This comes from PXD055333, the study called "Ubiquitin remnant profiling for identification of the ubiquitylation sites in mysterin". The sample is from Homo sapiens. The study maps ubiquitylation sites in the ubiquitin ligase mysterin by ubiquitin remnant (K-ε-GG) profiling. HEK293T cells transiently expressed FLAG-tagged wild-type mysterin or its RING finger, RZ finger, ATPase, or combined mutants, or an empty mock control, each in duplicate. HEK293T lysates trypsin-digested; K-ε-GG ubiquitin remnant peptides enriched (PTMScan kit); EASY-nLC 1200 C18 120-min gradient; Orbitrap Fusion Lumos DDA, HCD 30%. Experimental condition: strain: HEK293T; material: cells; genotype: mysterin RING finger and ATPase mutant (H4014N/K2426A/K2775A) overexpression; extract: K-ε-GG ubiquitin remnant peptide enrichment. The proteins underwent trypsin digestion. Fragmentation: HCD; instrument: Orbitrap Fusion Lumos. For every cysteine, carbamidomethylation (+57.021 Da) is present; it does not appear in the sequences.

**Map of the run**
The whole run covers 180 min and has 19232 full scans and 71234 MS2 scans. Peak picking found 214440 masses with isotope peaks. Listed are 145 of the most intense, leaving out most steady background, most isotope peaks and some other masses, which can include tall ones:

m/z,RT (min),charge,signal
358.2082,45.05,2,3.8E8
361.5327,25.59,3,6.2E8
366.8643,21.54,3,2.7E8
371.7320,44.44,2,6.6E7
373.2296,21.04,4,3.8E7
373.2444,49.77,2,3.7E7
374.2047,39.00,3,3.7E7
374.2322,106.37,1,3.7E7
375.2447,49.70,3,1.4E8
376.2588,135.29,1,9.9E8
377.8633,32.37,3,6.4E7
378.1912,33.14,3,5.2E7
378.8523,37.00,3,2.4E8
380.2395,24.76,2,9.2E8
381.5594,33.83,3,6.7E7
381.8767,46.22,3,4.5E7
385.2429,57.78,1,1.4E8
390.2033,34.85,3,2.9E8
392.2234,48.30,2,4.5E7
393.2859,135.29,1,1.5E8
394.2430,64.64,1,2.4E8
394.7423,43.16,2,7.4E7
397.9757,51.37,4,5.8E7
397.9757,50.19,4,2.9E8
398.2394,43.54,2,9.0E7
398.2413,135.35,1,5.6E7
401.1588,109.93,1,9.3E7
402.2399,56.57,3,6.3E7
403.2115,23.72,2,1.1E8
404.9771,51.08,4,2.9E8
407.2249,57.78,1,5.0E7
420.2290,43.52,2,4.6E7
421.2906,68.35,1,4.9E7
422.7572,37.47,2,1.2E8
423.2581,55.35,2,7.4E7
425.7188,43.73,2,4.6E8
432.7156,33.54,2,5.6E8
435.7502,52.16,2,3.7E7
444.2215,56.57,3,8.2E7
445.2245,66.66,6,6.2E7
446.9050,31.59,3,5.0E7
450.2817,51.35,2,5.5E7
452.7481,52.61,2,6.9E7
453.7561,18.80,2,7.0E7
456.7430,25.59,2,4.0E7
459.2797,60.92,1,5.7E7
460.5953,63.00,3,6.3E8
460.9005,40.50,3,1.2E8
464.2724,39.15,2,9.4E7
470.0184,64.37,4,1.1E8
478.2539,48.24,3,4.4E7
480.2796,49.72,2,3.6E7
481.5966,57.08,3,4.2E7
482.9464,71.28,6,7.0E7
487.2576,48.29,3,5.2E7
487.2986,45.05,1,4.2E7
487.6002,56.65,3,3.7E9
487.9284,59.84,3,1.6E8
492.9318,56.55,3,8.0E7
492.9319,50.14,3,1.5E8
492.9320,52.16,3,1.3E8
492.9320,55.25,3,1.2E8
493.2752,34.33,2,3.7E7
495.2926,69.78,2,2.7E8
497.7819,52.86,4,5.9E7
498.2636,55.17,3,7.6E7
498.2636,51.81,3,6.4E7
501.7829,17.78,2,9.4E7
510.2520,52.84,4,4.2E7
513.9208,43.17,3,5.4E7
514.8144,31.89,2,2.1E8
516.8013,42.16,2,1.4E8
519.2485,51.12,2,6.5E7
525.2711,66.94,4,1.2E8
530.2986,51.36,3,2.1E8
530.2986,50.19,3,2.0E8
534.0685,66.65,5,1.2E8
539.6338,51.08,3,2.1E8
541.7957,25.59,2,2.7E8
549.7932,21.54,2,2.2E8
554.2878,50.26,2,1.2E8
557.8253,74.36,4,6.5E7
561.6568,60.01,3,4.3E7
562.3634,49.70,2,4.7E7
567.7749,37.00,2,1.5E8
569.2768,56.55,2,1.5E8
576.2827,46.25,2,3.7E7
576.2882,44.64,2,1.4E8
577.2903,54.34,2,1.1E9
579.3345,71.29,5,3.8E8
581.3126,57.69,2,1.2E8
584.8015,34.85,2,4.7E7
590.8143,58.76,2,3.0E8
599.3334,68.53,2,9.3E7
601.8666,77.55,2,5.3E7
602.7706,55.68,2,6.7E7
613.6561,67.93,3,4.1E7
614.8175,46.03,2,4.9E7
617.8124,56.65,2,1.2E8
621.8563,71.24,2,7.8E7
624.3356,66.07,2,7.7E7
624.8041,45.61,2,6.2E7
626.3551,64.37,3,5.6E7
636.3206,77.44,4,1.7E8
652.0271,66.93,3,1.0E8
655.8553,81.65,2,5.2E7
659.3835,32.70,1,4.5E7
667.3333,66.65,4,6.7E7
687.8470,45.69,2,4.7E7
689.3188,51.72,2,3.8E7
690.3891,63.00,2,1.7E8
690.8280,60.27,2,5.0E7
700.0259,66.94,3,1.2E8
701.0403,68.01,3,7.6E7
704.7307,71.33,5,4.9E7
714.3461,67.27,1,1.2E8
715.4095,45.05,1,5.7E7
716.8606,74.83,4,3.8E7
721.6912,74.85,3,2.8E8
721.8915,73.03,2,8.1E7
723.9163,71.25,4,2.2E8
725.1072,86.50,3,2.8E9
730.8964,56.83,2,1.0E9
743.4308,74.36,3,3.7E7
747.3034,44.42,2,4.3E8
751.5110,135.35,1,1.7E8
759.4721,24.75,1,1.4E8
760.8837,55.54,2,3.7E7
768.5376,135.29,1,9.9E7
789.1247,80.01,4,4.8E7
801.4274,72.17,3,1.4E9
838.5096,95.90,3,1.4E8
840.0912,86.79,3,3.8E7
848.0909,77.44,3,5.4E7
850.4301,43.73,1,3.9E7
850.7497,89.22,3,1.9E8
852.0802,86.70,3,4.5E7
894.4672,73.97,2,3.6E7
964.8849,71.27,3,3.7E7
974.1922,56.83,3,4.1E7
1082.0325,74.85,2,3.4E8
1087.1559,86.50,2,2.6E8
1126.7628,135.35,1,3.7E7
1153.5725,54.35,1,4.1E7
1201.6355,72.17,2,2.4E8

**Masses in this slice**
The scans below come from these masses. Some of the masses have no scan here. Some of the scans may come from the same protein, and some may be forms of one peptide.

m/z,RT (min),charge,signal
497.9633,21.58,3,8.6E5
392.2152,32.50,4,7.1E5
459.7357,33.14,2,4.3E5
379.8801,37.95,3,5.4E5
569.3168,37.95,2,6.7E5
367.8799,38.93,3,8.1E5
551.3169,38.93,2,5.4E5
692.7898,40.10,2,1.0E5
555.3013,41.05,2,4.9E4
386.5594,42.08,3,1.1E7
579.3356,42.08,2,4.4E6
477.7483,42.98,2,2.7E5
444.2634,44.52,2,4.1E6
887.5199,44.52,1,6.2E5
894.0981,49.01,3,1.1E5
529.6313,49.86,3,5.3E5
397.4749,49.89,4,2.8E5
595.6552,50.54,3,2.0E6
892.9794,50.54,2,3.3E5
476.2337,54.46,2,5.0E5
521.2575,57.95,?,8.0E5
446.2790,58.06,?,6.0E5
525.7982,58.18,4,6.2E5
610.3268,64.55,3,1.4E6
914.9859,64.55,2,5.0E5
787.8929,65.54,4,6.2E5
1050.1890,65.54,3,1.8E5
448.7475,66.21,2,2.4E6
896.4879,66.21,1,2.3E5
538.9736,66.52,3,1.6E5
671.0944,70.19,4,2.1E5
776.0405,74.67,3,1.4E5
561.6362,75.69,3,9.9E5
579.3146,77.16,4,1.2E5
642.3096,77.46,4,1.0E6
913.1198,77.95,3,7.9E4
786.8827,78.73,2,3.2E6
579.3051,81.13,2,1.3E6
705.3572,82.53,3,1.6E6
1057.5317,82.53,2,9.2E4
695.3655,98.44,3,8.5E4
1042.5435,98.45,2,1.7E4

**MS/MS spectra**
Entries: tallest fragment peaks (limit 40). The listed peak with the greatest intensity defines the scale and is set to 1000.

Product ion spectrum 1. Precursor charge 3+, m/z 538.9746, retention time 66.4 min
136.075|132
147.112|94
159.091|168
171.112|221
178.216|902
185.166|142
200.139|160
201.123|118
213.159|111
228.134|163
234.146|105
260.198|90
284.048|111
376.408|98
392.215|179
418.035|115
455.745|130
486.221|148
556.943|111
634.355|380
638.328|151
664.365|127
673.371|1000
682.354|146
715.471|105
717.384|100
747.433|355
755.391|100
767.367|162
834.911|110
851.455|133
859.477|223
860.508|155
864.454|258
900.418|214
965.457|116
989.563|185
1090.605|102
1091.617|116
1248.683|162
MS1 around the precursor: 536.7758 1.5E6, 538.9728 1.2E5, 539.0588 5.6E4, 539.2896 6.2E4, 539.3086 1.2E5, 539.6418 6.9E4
Explained peaks:
y1+ 147.112
y2+ 234.146
y4+ 392.215
y5+ 634.355
y6+ 747.433
y7+ 860.508
y8+ 989.563
y9+ 1090.605
y11+ 1248.683
y12++ 673.371
b2+ 171.112
b8+ 755.391
y12-H2O++ 664.365
PSATE internal 486.221
y9+ 13C 1091.617
Top candidate: IGVPSATEIIK[GG]ASSK
ID confidence: 0.99
Protein: Nucleolar RNA helicase 2 (DDX21, Q9NR30)

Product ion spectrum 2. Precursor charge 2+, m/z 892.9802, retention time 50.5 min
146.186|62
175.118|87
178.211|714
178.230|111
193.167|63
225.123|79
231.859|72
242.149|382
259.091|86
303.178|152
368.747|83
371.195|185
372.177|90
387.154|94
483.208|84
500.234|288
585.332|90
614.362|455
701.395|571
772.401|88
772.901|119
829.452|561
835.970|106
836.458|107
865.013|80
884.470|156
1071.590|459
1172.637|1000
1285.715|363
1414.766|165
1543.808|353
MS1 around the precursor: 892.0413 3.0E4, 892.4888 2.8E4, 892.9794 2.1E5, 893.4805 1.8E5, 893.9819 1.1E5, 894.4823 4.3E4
Explained peaks:
y1+ 175.118
y2+ 303.178
y5+ 614.362
y6+ 701.395
y7+ 829.452
y8+ 1071.590
y9+ 1172.637
y10+ 1285.715
y11+ 1414.766
y12+ 1543.808
y12++ 772.401
b2+ 242.149
b3+ 371.195
b4+ 500.234
b2-NH3+ 225.123
b4-NH3+ 483.208
parent-NH3++ 884.470
EE internal 259.091
EEI internal 372.177
QEE internal 387.154
ITK[GG]Q internal 585.332
y12++ 13C 772.901
Top candidate: LQEEITK[GG]QSPTLQR
ID confidence: 0.99
Protein: Ubiquitin carboxyl-terminal hydrolase 14 (USP14, P54578)

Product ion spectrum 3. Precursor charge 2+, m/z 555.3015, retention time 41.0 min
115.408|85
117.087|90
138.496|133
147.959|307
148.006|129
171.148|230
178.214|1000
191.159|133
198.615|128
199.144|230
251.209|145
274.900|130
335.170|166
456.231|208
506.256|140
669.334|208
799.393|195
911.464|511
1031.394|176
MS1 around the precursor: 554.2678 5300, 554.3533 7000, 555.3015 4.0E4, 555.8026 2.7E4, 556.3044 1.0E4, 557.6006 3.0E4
Explained peaks:
y5+ 669.334
y5++ 335.170
y7+ 911.464
y7++ 456.231
b2+ 199.144
a2+ 171.148
Top candidate: VVLEHEEVR
ID confidence: 0.45
Other possibilities: none of these (0.55)
Protein: Coatomer subunit gamma-1 (COPG1, Q9Y678), if the peptide is right

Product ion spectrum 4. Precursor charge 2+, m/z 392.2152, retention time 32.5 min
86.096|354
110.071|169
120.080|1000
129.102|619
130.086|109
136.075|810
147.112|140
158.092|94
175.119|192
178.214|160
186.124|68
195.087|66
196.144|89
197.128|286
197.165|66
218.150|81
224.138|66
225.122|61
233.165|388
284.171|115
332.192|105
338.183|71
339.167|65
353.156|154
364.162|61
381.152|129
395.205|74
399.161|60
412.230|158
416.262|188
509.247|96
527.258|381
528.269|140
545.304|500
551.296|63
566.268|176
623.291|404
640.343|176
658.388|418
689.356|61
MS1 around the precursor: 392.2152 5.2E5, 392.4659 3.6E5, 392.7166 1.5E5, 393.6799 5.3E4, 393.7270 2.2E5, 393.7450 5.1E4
Explained peaks: no ion series assigned
Top candidate: no peptide assigned

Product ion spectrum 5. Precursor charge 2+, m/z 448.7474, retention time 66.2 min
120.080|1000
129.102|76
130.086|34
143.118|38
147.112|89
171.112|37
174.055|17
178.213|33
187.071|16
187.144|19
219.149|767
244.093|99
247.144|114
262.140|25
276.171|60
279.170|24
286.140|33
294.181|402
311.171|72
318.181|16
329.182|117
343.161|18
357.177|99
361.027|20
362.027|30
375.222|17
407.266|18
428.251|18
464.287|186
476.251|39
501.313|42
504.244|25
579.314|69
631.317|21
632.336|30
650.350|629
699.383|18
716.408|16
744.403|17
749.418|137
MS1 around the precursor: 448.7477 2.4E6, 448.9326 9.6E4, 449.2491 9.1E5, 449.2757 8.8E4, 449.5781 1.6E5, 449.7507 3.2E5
Explained peaks:
y1+ 147.112
y2+ 294.181
y3+ 407.266
y4+ 464.287
y5+ 579.314
y6+ 650.350
y7+ 749.418
b2+ 247.144
b3+ 318.181
y1-H2O+ 129.102
y1-NH3+ 130.086
y2-H2O+ 276.171
y6-H2O+ 632.336
a2+ 219.149
VA-CO internal 143.118
VA internal 171.112
AD internal 187.071
ADG internal 244.093
VAD internal 286.140
VADG internal 343.161
ADGI internal 357.177
imm F 120.080
Top candidate: FVADGIFK
ID confidence: 0.99
Protein: Small ribosomal subunit protein uS3 (RPS3, P23396)

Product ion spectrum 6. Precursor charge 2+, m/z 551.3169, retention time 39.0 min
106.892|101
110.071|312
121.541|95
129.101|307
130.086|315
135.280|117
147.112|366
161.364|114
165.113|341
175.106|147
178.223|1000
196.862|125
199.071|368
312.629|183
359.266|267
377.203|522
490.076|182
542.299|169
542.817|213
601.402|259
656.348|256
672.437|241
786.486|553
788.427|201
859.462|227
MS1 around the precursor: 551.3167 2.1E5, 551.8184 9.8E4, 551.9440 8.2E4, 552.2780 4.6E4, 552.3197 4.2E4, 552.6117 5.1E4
Explained peaks:
y1+ 147.112
y3+ 359.266
y4+ 601.402
y5+ 672.437
y6+ 786.486
y1-H2O+ 129.101
y1-NH3+ 130.086
b2-H2O+ 199.071
Top candidate: ESVNAK[GG]VLK
ID confidence: 0.99
Protein: Ubiquitin carboxyl-terminal hydrolase 14 (USP14, P54578)

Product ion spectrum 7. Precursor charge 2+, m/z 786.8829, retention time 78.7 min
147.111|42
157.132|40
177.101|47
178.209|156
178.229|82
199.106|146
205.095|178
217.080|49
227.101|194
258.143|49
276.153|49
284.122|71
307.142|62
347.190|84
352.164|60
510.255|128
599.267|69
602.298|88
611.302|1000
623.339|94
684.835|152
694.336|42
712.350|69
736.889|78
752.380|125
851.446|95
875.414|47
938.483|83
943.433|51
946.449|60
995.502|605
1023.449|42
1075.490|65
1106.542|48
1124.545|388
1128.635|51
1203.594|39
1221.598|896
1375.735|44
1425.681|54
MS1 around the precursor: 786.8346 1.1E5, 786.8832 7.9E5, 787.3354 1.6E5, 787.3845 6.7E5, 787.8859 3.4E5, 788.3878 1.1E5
Explained peaks:
y1+ 147.111
y2+ 276.153
y3+ 347.190
y4+ 510.255
y5+ 623.339
y6+ 752.380
y7+ 851.446
y8+ 938.483
y9+ 995.502
y10+ 1124.545
y11+ 1221.598
y11++ 611.302
y12++ 684.835
y13+ 1425.681
b2+ 205.095
b3+ 352.164
y2-H2O+ 258.143
y10-H2O+ 1106.542
y11-H2O+ 1203.594
y11-H2O++ 602.298
a2+ 177.101
PE-CO internal 199.106
PE internal 227.101
PEG internal 284.122
PEGSVE internal 599.267
Top candidate: FGFPEGSVELYAEK
ID confidence: 0.99
Protein: Small ribosomal subunit protein uS3 (RPS3, P23396)

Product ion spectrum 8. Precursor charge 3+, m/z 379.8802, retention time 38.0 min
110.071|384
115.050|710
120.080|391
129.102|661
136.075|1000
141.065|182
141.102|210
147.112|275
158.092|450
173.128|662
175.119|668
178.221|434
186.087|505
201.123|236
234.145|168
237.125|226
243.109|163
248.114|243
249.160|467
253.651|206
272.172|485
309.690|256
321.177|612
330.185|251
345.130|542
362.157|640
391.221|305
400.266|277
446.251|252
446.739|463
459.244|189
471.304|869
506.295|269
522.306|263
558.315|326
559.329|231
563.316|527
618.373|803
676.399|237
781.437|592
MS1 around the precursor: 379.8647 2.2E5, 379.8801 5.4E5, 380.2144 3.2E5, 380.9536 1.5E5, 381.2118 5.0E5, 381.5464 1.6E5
Explained peaks:
y1+ 147.112
y2+ 234.145
y3+ 321.177
y4+ 563.316
y5+ 676.399
b2+ 186.087
y1-H2O+ 129.102
a2+ 158.092
imm Y 136.075
Top candidate: NALYIK[GG]SSK
ID confidence: 0.99
Protein: Ubiquitin carboxyl-terminal hydrolase 14 (USP14, P54578)

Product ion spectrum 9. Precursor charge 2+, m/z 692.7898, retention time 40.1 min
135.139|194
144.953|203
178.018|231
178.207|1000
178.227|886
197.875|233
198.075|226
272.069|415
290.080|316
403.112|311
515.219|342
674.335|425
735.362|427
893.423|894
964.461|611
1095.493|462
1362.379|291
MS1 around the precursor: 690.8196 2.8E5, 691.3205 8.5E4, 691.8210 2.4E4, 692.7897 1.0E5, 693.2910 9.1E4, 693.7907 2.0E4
Explained peaks:
y7+ 735.362
y9+ 893.423
y10+ 964.461
y11+ 1095.493
b2+ 290.080
b2-H2O+ 272.069
b3-H2O+ 403.112
Top candidate: ECMAGTSGSEEVK
ID confidence: 0.90
Protein: Kinectin (KTN1, Q86UP2)

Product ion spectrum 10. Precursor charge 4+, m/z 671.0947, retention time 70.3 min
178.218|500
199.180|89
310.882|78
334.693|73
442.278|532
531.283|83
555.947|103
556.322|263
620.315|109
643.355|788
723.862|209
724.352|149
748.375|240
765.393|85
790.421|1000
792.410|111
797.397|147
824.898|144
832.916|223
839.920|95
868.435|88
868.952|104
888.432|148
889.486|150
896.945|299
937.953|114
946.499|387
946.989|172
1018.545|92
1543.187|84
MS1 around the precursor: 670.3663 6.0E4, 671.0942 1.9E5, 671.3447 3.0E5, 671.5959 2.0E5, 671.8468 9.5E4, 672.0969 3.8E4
Explained peaks:
y4+ 442.278
y5+ 556.322
y6+ 643.355
y7+ 790.421
y8+ 889.486
y9+ 946.499
b6+ 620.315
b7+ 748.375
b9++ 531.283
b12++ 723.862
b13++ 797.397
b14++ 832.916
b15++ 868.435
b16++ 896.945
b16-NH3++ 888.432
b17-NH3++ 937.953
Top candidate: RTGASFQK[GG]AQQEFAAGVFSNPAVR
ID confidence: 0.99
Protein: Secretory carrier-associated membrane protein 3 (SCAMP3, O14828)

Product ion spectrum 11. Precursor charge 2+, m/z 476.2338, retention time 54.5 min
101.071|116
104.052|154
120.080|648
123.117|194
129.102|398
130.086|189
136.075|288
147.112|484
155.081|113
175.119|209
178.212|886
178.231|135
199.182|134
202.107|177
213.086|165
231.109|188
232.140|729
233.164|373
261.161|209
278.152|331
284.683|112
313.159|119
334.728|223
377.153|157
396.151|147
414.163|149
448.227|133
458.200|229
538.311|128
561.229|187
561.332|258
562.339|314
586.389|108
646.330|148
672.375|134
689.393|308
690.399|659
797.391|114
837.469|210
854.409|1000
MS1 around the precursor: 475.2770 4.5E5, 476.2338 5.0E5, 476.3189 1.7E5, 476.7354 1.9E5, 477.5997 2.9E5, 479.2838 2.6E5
Explained peaks: no ion series assigned
Top candidate: no confident match

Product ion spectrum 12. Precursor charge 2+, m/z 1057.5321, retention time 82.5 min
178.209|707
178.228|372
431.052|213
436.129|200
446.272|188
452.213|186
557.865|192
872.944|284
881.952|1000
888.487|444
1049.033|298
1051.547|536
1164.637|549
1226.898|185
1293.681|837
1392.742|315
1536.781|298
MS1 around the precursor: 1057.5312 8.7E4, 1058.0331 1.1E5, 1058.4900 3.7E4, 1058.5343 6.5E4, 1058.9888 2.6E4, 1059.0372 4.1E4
Compared with scan 7, this peptide measures about 541.30 Da heavier. Moved by the same mass: scan 7's y3+ to 888.487 (y7+ here), y4+ to 1051.547 (y8+ here), y5+ to 1164.637 (y9+ here), y6+ to 1293.681 (y10+ here), y7+ to 1392.742 (y11+ here).
Explained peaks:
y4+ 446.272
y7+ 888.487
y8+ 1051.547
y9+ 1164.637
y10+ 1293.681
y11+ 1392.742
y13+ 1536.781
y15++ 881.952
y15-H2O++ 872.944
Top candidate: FGFPEGSVELYAEK[GG]VATR
ID confidence: 0.90
Protein: Small ribosomal subunit protein uS3 (RPS3, P23396)

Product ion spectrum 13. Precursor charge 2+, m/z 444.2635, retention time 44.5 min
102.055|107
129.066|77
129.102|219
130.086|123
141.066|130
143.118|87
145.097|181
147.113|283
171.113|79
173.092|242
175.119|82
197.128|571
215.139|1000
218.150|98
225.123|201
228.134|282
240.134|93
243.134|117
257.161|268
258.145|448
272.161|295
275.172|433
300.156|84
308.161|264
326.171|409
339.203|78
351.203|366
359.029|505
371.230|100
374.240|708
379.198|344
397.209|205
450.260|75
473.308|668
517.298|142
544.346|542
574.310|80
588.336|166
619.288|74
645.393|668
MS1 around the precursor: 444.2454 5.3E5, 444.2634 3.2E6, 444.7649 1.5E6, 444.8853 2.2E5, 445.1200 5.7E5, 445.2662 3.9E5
Explained peaks:
y1+ 147.113
y2+ 275.172
y3+ 374.240
y4+ 473.308
y5+ 544.346
y6+ 645.393
b2+ 243.134
y1-H2O+ 129.102
y1-NH3+ 130.086
y2-H2O+ 257.161
y2-NH3+ 258.145
y7-NH3++ 371.230
b2-H2O+ 225.123
b3-H2O+ 326.171
b4-H2O+ 397.209
a1+ 102.055
a2+ 215.139
AV-CO internal 143.118
TA-CO internal 145.097
AV internal 171.113
TA internal 173.092
VQ internal 228.134
TAV internal 272.161
Top candidate: ELTAVVQK
ID confidence: 0.99
Protein: Small ribosomal subunit protein uS3 (RPS3, P23396)

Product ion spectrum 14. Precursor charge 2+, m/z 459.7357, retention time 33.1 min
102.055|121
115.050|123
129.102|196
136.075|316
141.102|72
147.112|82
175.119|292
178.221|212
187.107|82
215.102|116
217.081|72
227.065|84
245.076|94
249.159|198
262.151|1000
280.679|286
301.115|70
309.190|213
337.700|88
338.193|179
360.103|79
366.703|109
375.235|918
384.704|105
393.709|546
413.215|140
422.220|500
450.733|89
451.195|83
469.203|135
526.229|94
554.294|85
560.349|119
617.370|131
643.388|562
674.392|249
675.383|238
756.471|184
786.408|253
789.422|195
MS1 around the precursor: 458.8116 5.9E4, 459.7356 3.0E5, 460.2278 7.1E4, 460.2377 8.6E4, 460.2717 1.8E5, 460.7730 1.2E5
Explained peaks: no ion series assigned
Top candidate: no confident match

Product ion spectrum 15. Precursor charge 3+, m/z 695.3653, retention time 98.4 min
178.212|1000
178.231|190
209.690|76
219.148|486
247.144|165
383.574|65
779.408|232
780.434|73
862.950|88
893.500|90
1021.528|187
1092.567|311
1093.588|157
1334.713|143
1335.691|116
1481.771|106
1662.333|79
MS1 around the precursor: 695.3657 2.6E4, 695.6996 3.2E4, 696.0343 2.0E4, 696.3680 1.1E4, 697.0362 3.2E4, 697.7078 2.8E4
Against scan 5, this peptide measures about 1187.59 Da heavier. Shared peaks include that scan's b2+. Shifted by that mass: that scan's y1+ to 1334.713 (y10+ here), y2+ to 1481.771 (y11+ here).
Explained peaks:
y6+ 779.408
y8+ 1021.528
y9+ 1092.567
y10+ 1334.713
y11+ 1481.771
b2+ 247.144
a2+ 219.148
Top candidate: FVADGIFK[GG]AELNEFLTR
ID confidence: 0.90
Protein: Small ribosomal subunit protein uS3 (RPS3, P23396)

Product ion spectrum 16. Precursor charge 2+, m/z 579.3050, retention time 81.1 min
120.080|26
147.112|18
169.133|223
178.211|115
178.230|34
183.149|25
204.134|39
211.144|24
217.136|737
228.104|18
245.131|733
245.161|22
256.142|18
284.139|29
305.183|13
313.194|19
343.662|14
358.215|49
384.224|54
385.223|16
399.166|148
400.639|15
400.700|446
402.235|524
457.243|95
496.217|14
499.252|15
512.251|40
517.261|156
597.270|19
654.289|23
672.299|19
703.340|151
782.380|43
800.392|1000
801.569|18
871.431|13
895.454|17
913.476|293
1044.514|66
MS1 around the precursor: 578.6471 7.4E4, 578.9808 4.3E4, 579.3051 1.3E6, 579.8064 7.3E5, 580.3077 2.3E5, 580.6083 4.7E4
Explained peaks:
y1+ 147.112
y2+ 204.134
y3+ 305.183
y4+ 402.235
y5+ 517.261
y6+ 703.340
y7+ 800.392
y7++ 400.700
y8+ 913.476
y8++ 457.243
y9+ 1044.514
b2+ 245.131
b3+ 358.215
y4-H2O+ 384.224
y5-H2O+ 499.252
y6-NH3++ 343.662
y7-H2O+ 782.380
a2+ 217.136
LP-CO internal 183.149
LP internal 211.144
PW-CO internal 256.142
PW internal 284.139
PWD internal 399.166
PWDP internal 496.217
LPWD internal 512.251
PWDPT internal 597.270
PWDPTG internal 654.289
Top candidate: IMLPWDPTGK
ID confidence: 0.99
Protein: Small ribosomal subunit protein uS3 (RPS3, P23396)

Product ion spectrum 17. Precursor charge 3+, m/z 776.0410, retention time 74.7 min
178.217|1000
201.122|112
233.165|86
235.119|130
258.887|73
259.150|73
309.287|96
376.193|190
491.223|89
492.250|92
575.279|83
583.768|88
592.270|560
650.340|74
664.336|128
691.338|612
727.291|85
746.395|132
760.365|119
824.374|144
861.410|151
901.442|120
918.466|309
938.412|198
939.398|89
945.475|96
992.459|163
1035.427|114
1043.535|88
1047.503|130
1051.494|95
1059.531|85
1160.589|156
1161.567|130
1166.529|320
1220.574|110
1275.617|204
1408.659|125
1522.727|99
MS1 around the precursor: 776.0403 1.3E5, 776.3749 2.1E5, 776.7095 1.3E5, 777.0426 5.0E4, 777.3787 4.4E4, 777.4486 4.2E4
Explained peaks:
y3+ 376.193
y4+ 491.223
y5+ 592.270
y6+ 691.338
y8+ 918.466
y9+ 1047.503
y10+ 1160.589
y11+ 1275.617
b2+ 235.119
b5+ 492.250
b7+ 664.336
b8+ 824.374
b9+ 938.412
b10+ 1051.494
b11+ 1166.529
b11++ 583.768
b13+ 1408.659
y8-NH3+ 901.442
VT internal 201.122
Top candidate: HPSAVTACNLDLENLVTDSNR
ID confidence: 0.99
Protein: Coatomer subunit gamma-1 (COPG1, Q9Y678)

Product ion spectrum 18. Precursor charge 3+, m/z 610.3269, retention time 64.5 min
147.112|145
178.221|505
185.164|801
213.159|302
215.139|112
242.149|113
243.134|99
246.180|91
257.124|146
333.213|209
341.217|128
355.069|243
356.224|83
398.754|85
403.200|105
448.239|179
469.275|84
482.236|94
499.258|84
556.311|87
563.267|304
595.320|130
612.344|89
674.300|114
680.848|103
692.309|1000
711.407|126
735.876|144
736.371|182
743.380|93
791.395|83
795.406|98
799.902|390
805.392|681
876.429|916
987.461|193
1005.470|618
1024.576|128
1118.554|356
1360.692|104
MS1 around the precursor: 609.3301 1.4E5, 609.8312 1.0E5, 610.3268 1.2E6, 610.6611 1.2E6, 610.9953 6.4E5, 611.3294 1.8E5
Explained peaks:
y1+ 147.112
y2+ 246.180
y3+ 333.213
y4+ 448.239
y5+ 563.267
y6+ 692.309
y7+ 805.392
y7++ 403.200
y8+ 876.429
y9+ 1005.470
y10+ 1118.554
y11+ 1360.692
y11++ 680.848
b2+ 213.159
b3+ 341.217
b4+ 469.275
b5+ 711.407
b8+ 1024.576
y6-H2O+ 674.300
y9-H2O+ 987.461
y12-H2O++ 735.876
y12-NH3++ 736.371
y13-H2O++ 799.902
a2+ 185.164
LE-CO internal 215.139
LQ internal 242.149
LE internal 243.134
QQ internal 257.124
QQK[GG] internal 499.258
K[GG]LEA internal 556.311
LQQK[GG] internal 612.344
Top candidate: VLQQK[GG]LEAIEDDSVK
ID confidence: 0.99
Protein: Ubiquitin carboxyl-terminal hydrolase 14 (USP14, P54578)

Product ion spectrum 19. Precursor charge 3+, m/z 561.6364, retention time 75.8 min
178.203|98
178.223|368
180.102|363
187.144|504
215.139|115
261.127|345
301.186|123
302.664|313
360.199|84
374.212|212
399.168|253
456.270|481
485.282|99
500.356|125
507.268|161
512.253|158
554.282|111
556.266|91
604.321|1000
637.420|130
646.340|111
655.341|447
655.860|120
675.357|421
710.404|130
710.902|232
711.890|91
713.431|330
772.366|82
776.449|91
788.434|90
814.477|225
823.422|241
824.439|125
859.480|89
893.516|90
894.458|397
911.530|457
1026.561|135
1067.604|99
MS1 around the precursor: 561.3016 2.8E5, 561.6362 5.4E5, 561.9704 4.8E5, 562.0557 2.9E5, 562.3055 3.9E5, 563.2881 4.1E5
Explained peaks:
y3+ 301.186
y6+ 713.431
y7+ 814.477
y8+ 911.530
y8++ 456.270
y9+ 1026.561
y12++ 711.890
b2+ 261.127
b3+ 374.212
b6+ 772.366
y8-H2O+ 893.516
y11-H2O++ 646.340
PWD internal 399.168
LPWD internal 512.253
Top candidate: IM[Oxidation]LPWDPTGK[GG]IGPK
ID confidence: 0.99
Protein: Small ribosomal subunit protein uS3 (RPS3, P23396)

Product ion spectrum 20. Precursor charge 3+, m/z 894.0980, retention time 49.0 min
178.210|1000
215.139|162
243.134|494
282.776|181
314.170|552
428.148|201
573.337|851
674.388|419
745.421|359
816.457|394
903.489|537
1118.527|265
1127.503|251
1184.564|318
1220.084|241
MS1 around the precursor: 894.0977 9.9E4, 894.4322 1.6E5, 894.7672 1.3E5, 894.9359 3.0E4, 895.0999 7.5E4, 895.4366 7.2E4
Explained peaks:
y4+ 573.337
y5+ 674.388
y6+ 745.421
y7+ 816.457
y8+ 903.489
b2+ 243.134
b3+ 314.170
y21-H2O++ 1118.527
a2+ 215.139
Top candidate: LEAIEDDSVKETDSSSASAATPSK[GG]K
ID confidence: 0.80
Other possibilities: LEAIEDDSVKETDSSSASAATPSKK[GG] (0.05)
Protein: Ubiquitin carboxyl-terminal hydrolase 14 (USP14, P54578)

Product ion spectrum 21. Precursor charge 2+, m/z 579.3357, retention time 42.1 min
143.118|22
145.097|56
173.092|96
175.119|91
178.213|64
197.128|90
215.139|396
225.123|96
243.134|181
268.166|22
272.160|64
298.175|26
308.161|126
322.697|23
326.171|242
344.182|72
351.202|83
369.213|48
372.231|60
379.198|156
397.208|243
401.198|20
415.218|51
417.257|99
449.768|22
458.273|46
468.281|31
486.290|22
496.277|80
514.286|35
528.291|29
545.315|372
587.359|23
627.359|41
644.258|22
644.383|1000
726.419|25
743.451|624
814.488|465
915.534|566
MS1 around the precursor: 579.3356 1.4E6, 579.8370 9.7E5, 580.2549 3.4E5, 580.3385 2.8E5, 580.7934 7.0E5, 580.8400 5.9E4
Compared with scan 13, this peptide measures about 270.14 Da heavier. The peaks in common include that scan's b2+. Shifted by that mass: that scan's y1+ to 417.257 (y2+ here), y2+ to 545.315 (y3+ here), y3+ to 644.383 (y4+ here), y4+ to 743.451 (y5+ here), y5+ to 814.488 (y6+ here).
Explained peaks:
y1+ 175.119
y2+ 417.257
y3+ 545.315
y4+ 644.383
y4++ 322.697
y5+ 743.451
y5++ 372.231
y6+ 814.488
y7+ 915.534
y7++ 458.273
b2+ 243.134
b3+ 344.182
b4+ 415.218
b5+ 514.286
y3-NH3+ 528.291
y4-NH3+ 627.359
y5-NH3+ 726.419
b2-H2O+ 225.123
b3-H2O+ 326.171
b4-H2O+ 397.208
b5-H2O+ 496.277
a2+ 215.139
a5+ 486.290
TA-CO internal 145.097
TA internal 173.092
TAV internal 272.160
Top candidate: ELTAVVQK[GG]R
ID confidence: 0.99
Protein: Small ribosomal subunit protein uS3 (RPS3, P23396)

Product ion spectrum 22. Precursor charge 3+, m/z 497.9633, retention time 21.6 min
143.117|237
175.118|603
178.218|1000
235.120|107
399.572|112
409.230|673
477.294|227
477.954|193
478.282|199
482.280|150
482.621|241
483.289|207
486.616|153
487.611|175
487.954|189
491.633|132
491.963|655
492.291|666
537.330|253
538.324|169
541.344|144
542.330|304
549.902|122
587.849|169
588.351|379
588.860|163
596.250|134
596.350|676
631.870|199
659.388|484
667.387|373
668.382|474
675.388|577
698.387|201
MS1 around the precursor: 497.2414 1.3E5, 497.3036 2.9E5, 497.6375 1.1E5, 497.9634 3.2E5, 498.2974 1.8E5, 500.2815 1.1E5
Explained peaks: no ion series assigned
Top candidate: no reliable match

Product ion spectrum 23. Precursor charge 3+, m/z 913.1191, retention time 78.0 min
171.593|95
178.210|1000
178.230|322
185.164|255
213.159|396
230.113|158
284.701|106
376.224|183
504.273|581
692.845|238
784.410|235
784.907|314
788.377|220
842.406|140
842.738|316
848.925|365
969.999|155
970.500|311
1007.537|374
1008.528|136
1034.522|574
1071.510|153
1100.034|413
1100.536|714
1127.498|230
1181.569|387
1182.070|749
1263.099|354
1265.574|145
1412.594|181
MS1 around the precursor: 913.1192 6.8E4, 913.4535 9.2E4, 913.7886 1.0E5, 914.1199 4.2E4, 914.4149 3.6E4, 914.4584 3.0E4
Explained peaks:
y10+ 1007.537
y10++ 504.273
y15++ 784.410
y16++ 848.925
y17++ 969.999
y18++ 1034.522
y19++ 1100.034
y20++ 1181.569
y21++ 1263.099
y21+++ 842.406
b2+ 213.159
b3+ 376.224
a2+ 185.164
y15++ 13C 784.907
y21+++ 13C 842.738
y17++ 13C 970.500
y19++ 13C 1100.536
y20++ 13C 1182.070
Top candidate: VLYYMEK[GG]ELANFDPSRPGPPSGR
ID confidence: 0.90
Protein: Lipolysis-stimulated lipoprotein receptor (LSR, Q86X29)

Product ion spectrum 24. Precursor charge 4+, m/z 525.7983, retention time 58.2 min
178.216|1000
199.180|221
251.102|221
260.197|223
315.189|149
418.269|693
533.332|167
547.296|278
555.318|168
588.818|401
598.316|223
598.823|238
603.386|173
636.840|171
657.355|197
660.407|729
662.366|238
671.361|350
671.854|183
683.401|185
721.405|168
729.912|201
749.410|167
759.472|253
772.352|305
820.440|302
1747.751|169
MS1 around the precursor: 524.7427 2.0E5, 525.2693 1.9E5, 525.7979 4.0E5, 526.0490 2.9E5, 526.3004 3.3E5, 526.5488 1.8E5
Explained peaks:
y2+ 260.197
y4+ 418.269
y5+ 660.407
y6+ 759.472
b5+ 555.318
b6+ 683.401
b10++ 547.296
b12++ 671.361
b11-H2O++ 588.818
Top candidate: KPTLDKPSPETFVK[GG]SAIK
ID confidence: 0.90
Protein: Very-long-chain 3-oxoacyl-CoA reductase (HSD17B12, Q53GQ0)

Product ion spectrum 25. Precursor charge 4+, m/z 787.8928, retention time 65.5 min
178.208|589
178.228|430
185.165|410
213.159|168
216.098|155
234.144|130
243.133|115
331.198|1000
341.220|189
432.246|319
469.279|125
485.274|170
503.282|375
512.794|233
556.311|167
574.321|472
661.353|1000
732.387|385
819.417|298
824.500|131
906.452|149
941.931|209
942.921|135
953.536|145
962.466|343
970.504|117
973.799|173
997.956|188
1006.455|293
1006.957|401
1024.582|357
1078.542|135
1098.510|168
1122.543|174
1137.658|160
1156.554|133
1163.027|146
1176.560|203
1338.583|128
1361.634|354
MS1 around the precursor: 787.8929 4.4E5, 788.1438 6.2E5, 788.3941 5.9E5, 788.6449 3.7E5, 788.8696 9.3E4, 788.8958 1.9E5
Against scan 18, this peptide measures about 1319.58 Da heavier. Shared peaks include scan 18's b2+, b3+, b4+ and b8+.
Explained peaks:
y2+ 234.144
y3+ 331.198
y4+ 432.246
y5+ 503.282
y6+ 574.321
y7+ 661.353
y8+ 732.387
y9+ 819.417
y10+ 906.452
y19++ 941.931
y20++ 1006.455
y22++ 1098.510
y23++ 1163.027
b2+ 213.159
b3+ 341.220
b4+ 469.279
b6+ 824.500
b7+ 953.536
b8+ 1024.582
b8++ 512.794
b9+ 1137.658
b16++ 970.504
b18++ 1078.542
y5-H2O+ 485.274
y6-H2O+ 556.311
b20-H2O++ 1156.554
a2+ 185.165
LE internal 243.133
y20++ 13C 1006.957
Top candidate: VLQQK[GG]LEAIEDDSVKETDSSSASAATPSK
ID confidence: 0.99
Protein: Ubiquitin carboxyl-terminal hydrolase 14 (USP14, P54578)

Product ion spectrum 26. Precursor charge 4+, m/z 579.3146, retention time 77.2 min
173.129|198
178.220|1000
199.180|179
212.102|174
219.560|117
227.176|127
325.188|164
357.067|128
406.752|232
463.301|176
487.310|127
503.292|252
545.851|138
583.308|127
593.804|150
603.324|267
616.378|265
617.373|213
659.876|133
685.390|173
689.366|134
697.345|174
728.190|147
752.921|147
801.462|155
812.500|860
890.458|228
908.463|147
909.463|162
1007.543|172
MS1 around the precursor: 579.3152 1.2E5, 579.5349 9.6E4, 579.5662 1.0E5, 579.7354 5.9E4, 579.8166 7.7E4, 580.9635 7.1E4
Explained peaks:
y3+ 503.292
y4+ 616.378
y6+ 812.500
y6++ 406.752
b4+ 463.301
b8+ 908.463
b8-H2O+ 890.458
b8+ 13C 909.463
Top candidate: LVHLPSCTVFSNFPVIK[GG]NK
ID confidence: 0.90
Protein: U3 small nucleolar RNA-associated protein 18 homolog (UTP18, Q9Y5J1)

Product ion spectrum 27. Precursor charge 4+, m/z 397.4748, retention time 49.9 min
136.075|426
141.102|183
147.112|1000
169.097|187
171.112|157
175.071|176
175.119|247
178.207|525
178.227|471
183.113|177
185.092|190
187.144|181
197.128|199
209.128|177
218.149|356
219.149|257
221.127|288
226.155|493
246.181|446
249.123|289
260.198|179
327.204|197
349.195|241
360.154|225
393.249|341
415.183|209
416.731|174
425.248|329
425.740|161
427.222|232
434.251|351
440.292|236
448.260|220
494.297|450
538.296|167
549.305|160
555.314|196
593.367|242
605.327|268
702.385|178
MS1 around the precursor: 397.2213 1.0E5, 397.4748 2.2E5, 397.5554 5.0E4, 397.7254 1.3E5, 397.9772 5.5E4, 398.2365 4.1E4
Compared with scan 24, this peptide measures about 513.29 Da lighter. Recurring here: scan 24's b5+. Moved by the same mass: that scan's y5+ to 147.112 (y1+ here), y6+ to 246.181 (y2+ here).
Explained peaks:
y1+ 147.112
y2+ 246.181
y3+ 393.249
y3++ 197.128
y4+ 494.297
b2+ 226.155
b3+ 327.204
b5+ 555.314
b8++ 434.251
y5-H2O+ 605.327
y6-H2O+ 702.385
b2-NH3+ 209.128
b8-H2O++ 425.248
b8-NH3++ 425.740
PS internal 185.092
TF-CO internal 221.127
TF internal 249.123
SPET internal 415.183
PTLD internal 427.222
Top candidate: KPTLDKPSPETFVK
ID confidence: 0.99
Protein: Very-long-chain 3-oxoacyl-CoA reductase (HSD17B12, Q53GQ0)

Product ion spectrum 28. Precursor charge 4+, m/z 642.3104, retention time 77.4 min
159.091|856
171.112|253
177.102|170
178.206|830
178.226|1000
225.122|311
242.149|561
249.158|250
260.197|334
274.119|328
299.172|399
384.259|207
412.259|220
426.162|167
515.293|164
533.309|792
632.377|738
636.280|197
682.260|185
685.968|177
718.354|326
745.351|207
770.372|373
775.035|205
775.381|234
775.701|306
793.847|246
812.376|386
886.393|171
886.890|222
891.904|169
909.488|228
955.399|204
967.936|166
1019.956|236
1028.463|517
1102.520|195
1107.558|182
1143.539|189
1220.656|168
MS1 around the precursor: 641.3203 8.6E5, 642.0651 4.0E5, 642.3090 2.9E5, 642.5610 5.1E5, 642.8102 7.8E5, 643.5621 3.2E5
Explained peaks: no ion series assigned
Top candidate: unidentified

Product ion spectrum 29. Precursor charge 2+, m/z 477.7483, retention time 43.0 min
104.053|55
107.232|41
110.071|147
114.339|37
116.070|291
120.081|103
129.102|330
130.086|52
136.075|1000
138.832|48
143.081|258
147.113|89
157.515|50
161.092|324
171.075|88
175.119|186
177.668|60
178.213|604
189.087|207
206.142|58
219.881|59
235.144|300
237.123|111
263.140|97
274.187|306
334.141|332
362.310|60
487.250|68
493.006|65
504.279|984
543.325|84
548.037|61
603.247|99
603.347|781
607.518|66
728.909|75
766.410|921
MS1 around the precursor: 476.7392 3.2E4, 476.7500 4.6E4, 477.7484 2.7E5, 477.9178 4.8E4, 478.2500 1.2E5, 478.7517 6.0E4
Explained peaks:
y1+ 175.119
y2+ 274.187
y4+ 504.279
y5+ 603.347
y6+ 766.410
b2+ 189.087
y4-NH3+ 487.250
b2-H2O+ 171.075
b3-H2O+ 334.141
a2+ 161.092
YV-CO internal 235.144
YV internal 263.140
imm Y 136.075
Top candidate: STYVTEVR
ID confidence: 0.90
Protein: Kinectin (KTN1, Q86UP2)

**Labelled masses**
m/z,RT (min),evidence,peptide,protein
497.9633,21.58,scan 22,unlabelled,-
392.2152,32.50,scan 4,unlabelled,-
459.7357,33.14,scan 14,unlabelled,-
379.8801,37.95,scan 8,NALYIK[GG]SSK,USP14
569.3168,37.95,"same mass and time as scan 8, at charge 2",NALYIK[GG]SSK,USP14
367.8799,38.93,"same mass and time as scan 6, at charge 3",ESVNAK[GG]VLK,USP14
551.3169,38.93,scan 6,ESVNAK[GG]VLK,USP14
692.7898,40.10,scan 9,ECMAGTSGSEEVK,KTN1
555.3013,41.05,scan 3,VVLEHEEVR (only a guess),"COPG1, if the peptide is right"
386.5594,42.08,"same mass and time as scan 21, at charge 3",ELTAVVQK[GG]R,RPS3
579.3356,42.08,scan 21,ELTAVVQK[GG]R,RPS3
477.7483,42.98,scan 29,STYVTEVR,KTN1
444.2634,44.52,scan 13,ELTAVVQK,RPS3
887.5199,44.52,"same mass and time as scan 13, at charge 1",ELTAVVQK,RPS3
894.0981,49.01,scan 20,LEAIEDDSVKETDSSSASAATPSK[GG]K (site uncertain),USP14
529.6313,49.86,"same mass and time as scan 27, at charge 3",KPTLDKPSPETFVK,HSD17B12
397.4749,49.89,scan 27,KPTLDKPSPETFVK,HSD17B12
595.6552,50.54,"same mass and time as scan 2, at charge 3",LQEEITK[GG]QSPTLQR,USP14
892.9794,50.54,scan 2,LQEEITK[GG]QSPTLQR,USP14
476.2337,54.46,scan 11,unlabelled,-
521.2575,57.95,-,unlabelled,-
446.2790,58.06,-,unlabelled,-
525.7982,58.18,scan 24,KPTLDKPSPETFVK[GG]SAIK,HSD17B12
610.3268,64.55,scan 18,VLQQK[GG]LEAIEDDSVK,USP14
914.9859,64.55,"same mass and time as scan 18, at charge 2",VLQQK[GG]LEAIEDDSVK,USP14
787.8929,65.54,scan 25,VLQQK[GG]LEAIEDDSVKETDSSSASAATPSK,USP14
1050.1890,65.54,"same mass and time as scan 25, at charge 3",VLQQK[GG]LEAIEDDSVKETDSSSASAATPSK,USP14
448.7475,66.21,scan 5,FVADGIFK,RPS3
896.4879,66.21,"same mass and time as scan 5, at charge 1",FVADGIFK,RPS3
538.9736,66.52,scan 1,IGVPSATEIIK[GG]ASSK,DDX21
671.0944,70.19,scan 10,RTGASFQK[GG]AQQEFAAGVFSNPAVR,SCAMP3
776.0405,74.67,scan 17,HPSAVTACNLDLENLVTDSNR,COPG1
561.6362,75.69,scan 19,IM[Oxidation]LPWDPTGK[GG]IGPK,RPS3
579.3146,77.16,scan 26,LVHLPSCTVFSNFPVIK[GG]NK,UTP18
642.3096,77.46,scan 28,unlabelled,-
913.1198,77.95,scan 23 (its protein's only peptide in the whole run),VLYYMEK[GG]ELANFDPSRPGPPSGR,LSR (rests on one peptide)
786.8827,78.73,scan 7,FGFPEGSVELYAEK,RPS3
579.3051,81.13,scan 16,IMLPWDPTGK,RPS3
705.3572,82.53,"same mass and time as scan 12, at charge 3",FGFPEGSVELYAEK[GG]VATR,RPS3
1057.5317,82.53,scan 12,FGFPEGSVELYAEK[GG]VATR,RPS3
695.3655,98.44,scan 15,FVADGIFK[GG]AELNEFLTR,RPS3
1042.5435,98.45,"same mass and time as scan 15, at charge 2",FVADGIFK[GG]AELNEFLTR,RPS3

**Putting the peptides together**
- Scans 2, 6, 8, 18, 20 and 25: 6 peptides of Ubiquitin carboxyl-terminal hydrolase 14 (USP14, P54578). These scans cover residues 210-239, 294-316 and 337-345 of its 494 residues.
- Scans 5, 7, 12, 13, 15, 16, 19 and 21: 8 peptides of Small ribosomal subunit protein uS3 (RPS3, P23396). These scans cover residues 11-27, 68-94 and 188-201 of its 243 residues.
- Scans 9 and 29: 2 peptides of Kinectin (KTN1, Q86UP2). These scans cover residues 1104-1116 and 1221-1228 of its 1357 residues.
- Scans 24 and 27: 2 peptides of Very-long-chain 3-oxoacyl-CoA reductase (HSD17B12, Q53GQ0). These scans cover residues 244-261 of its 312 residues.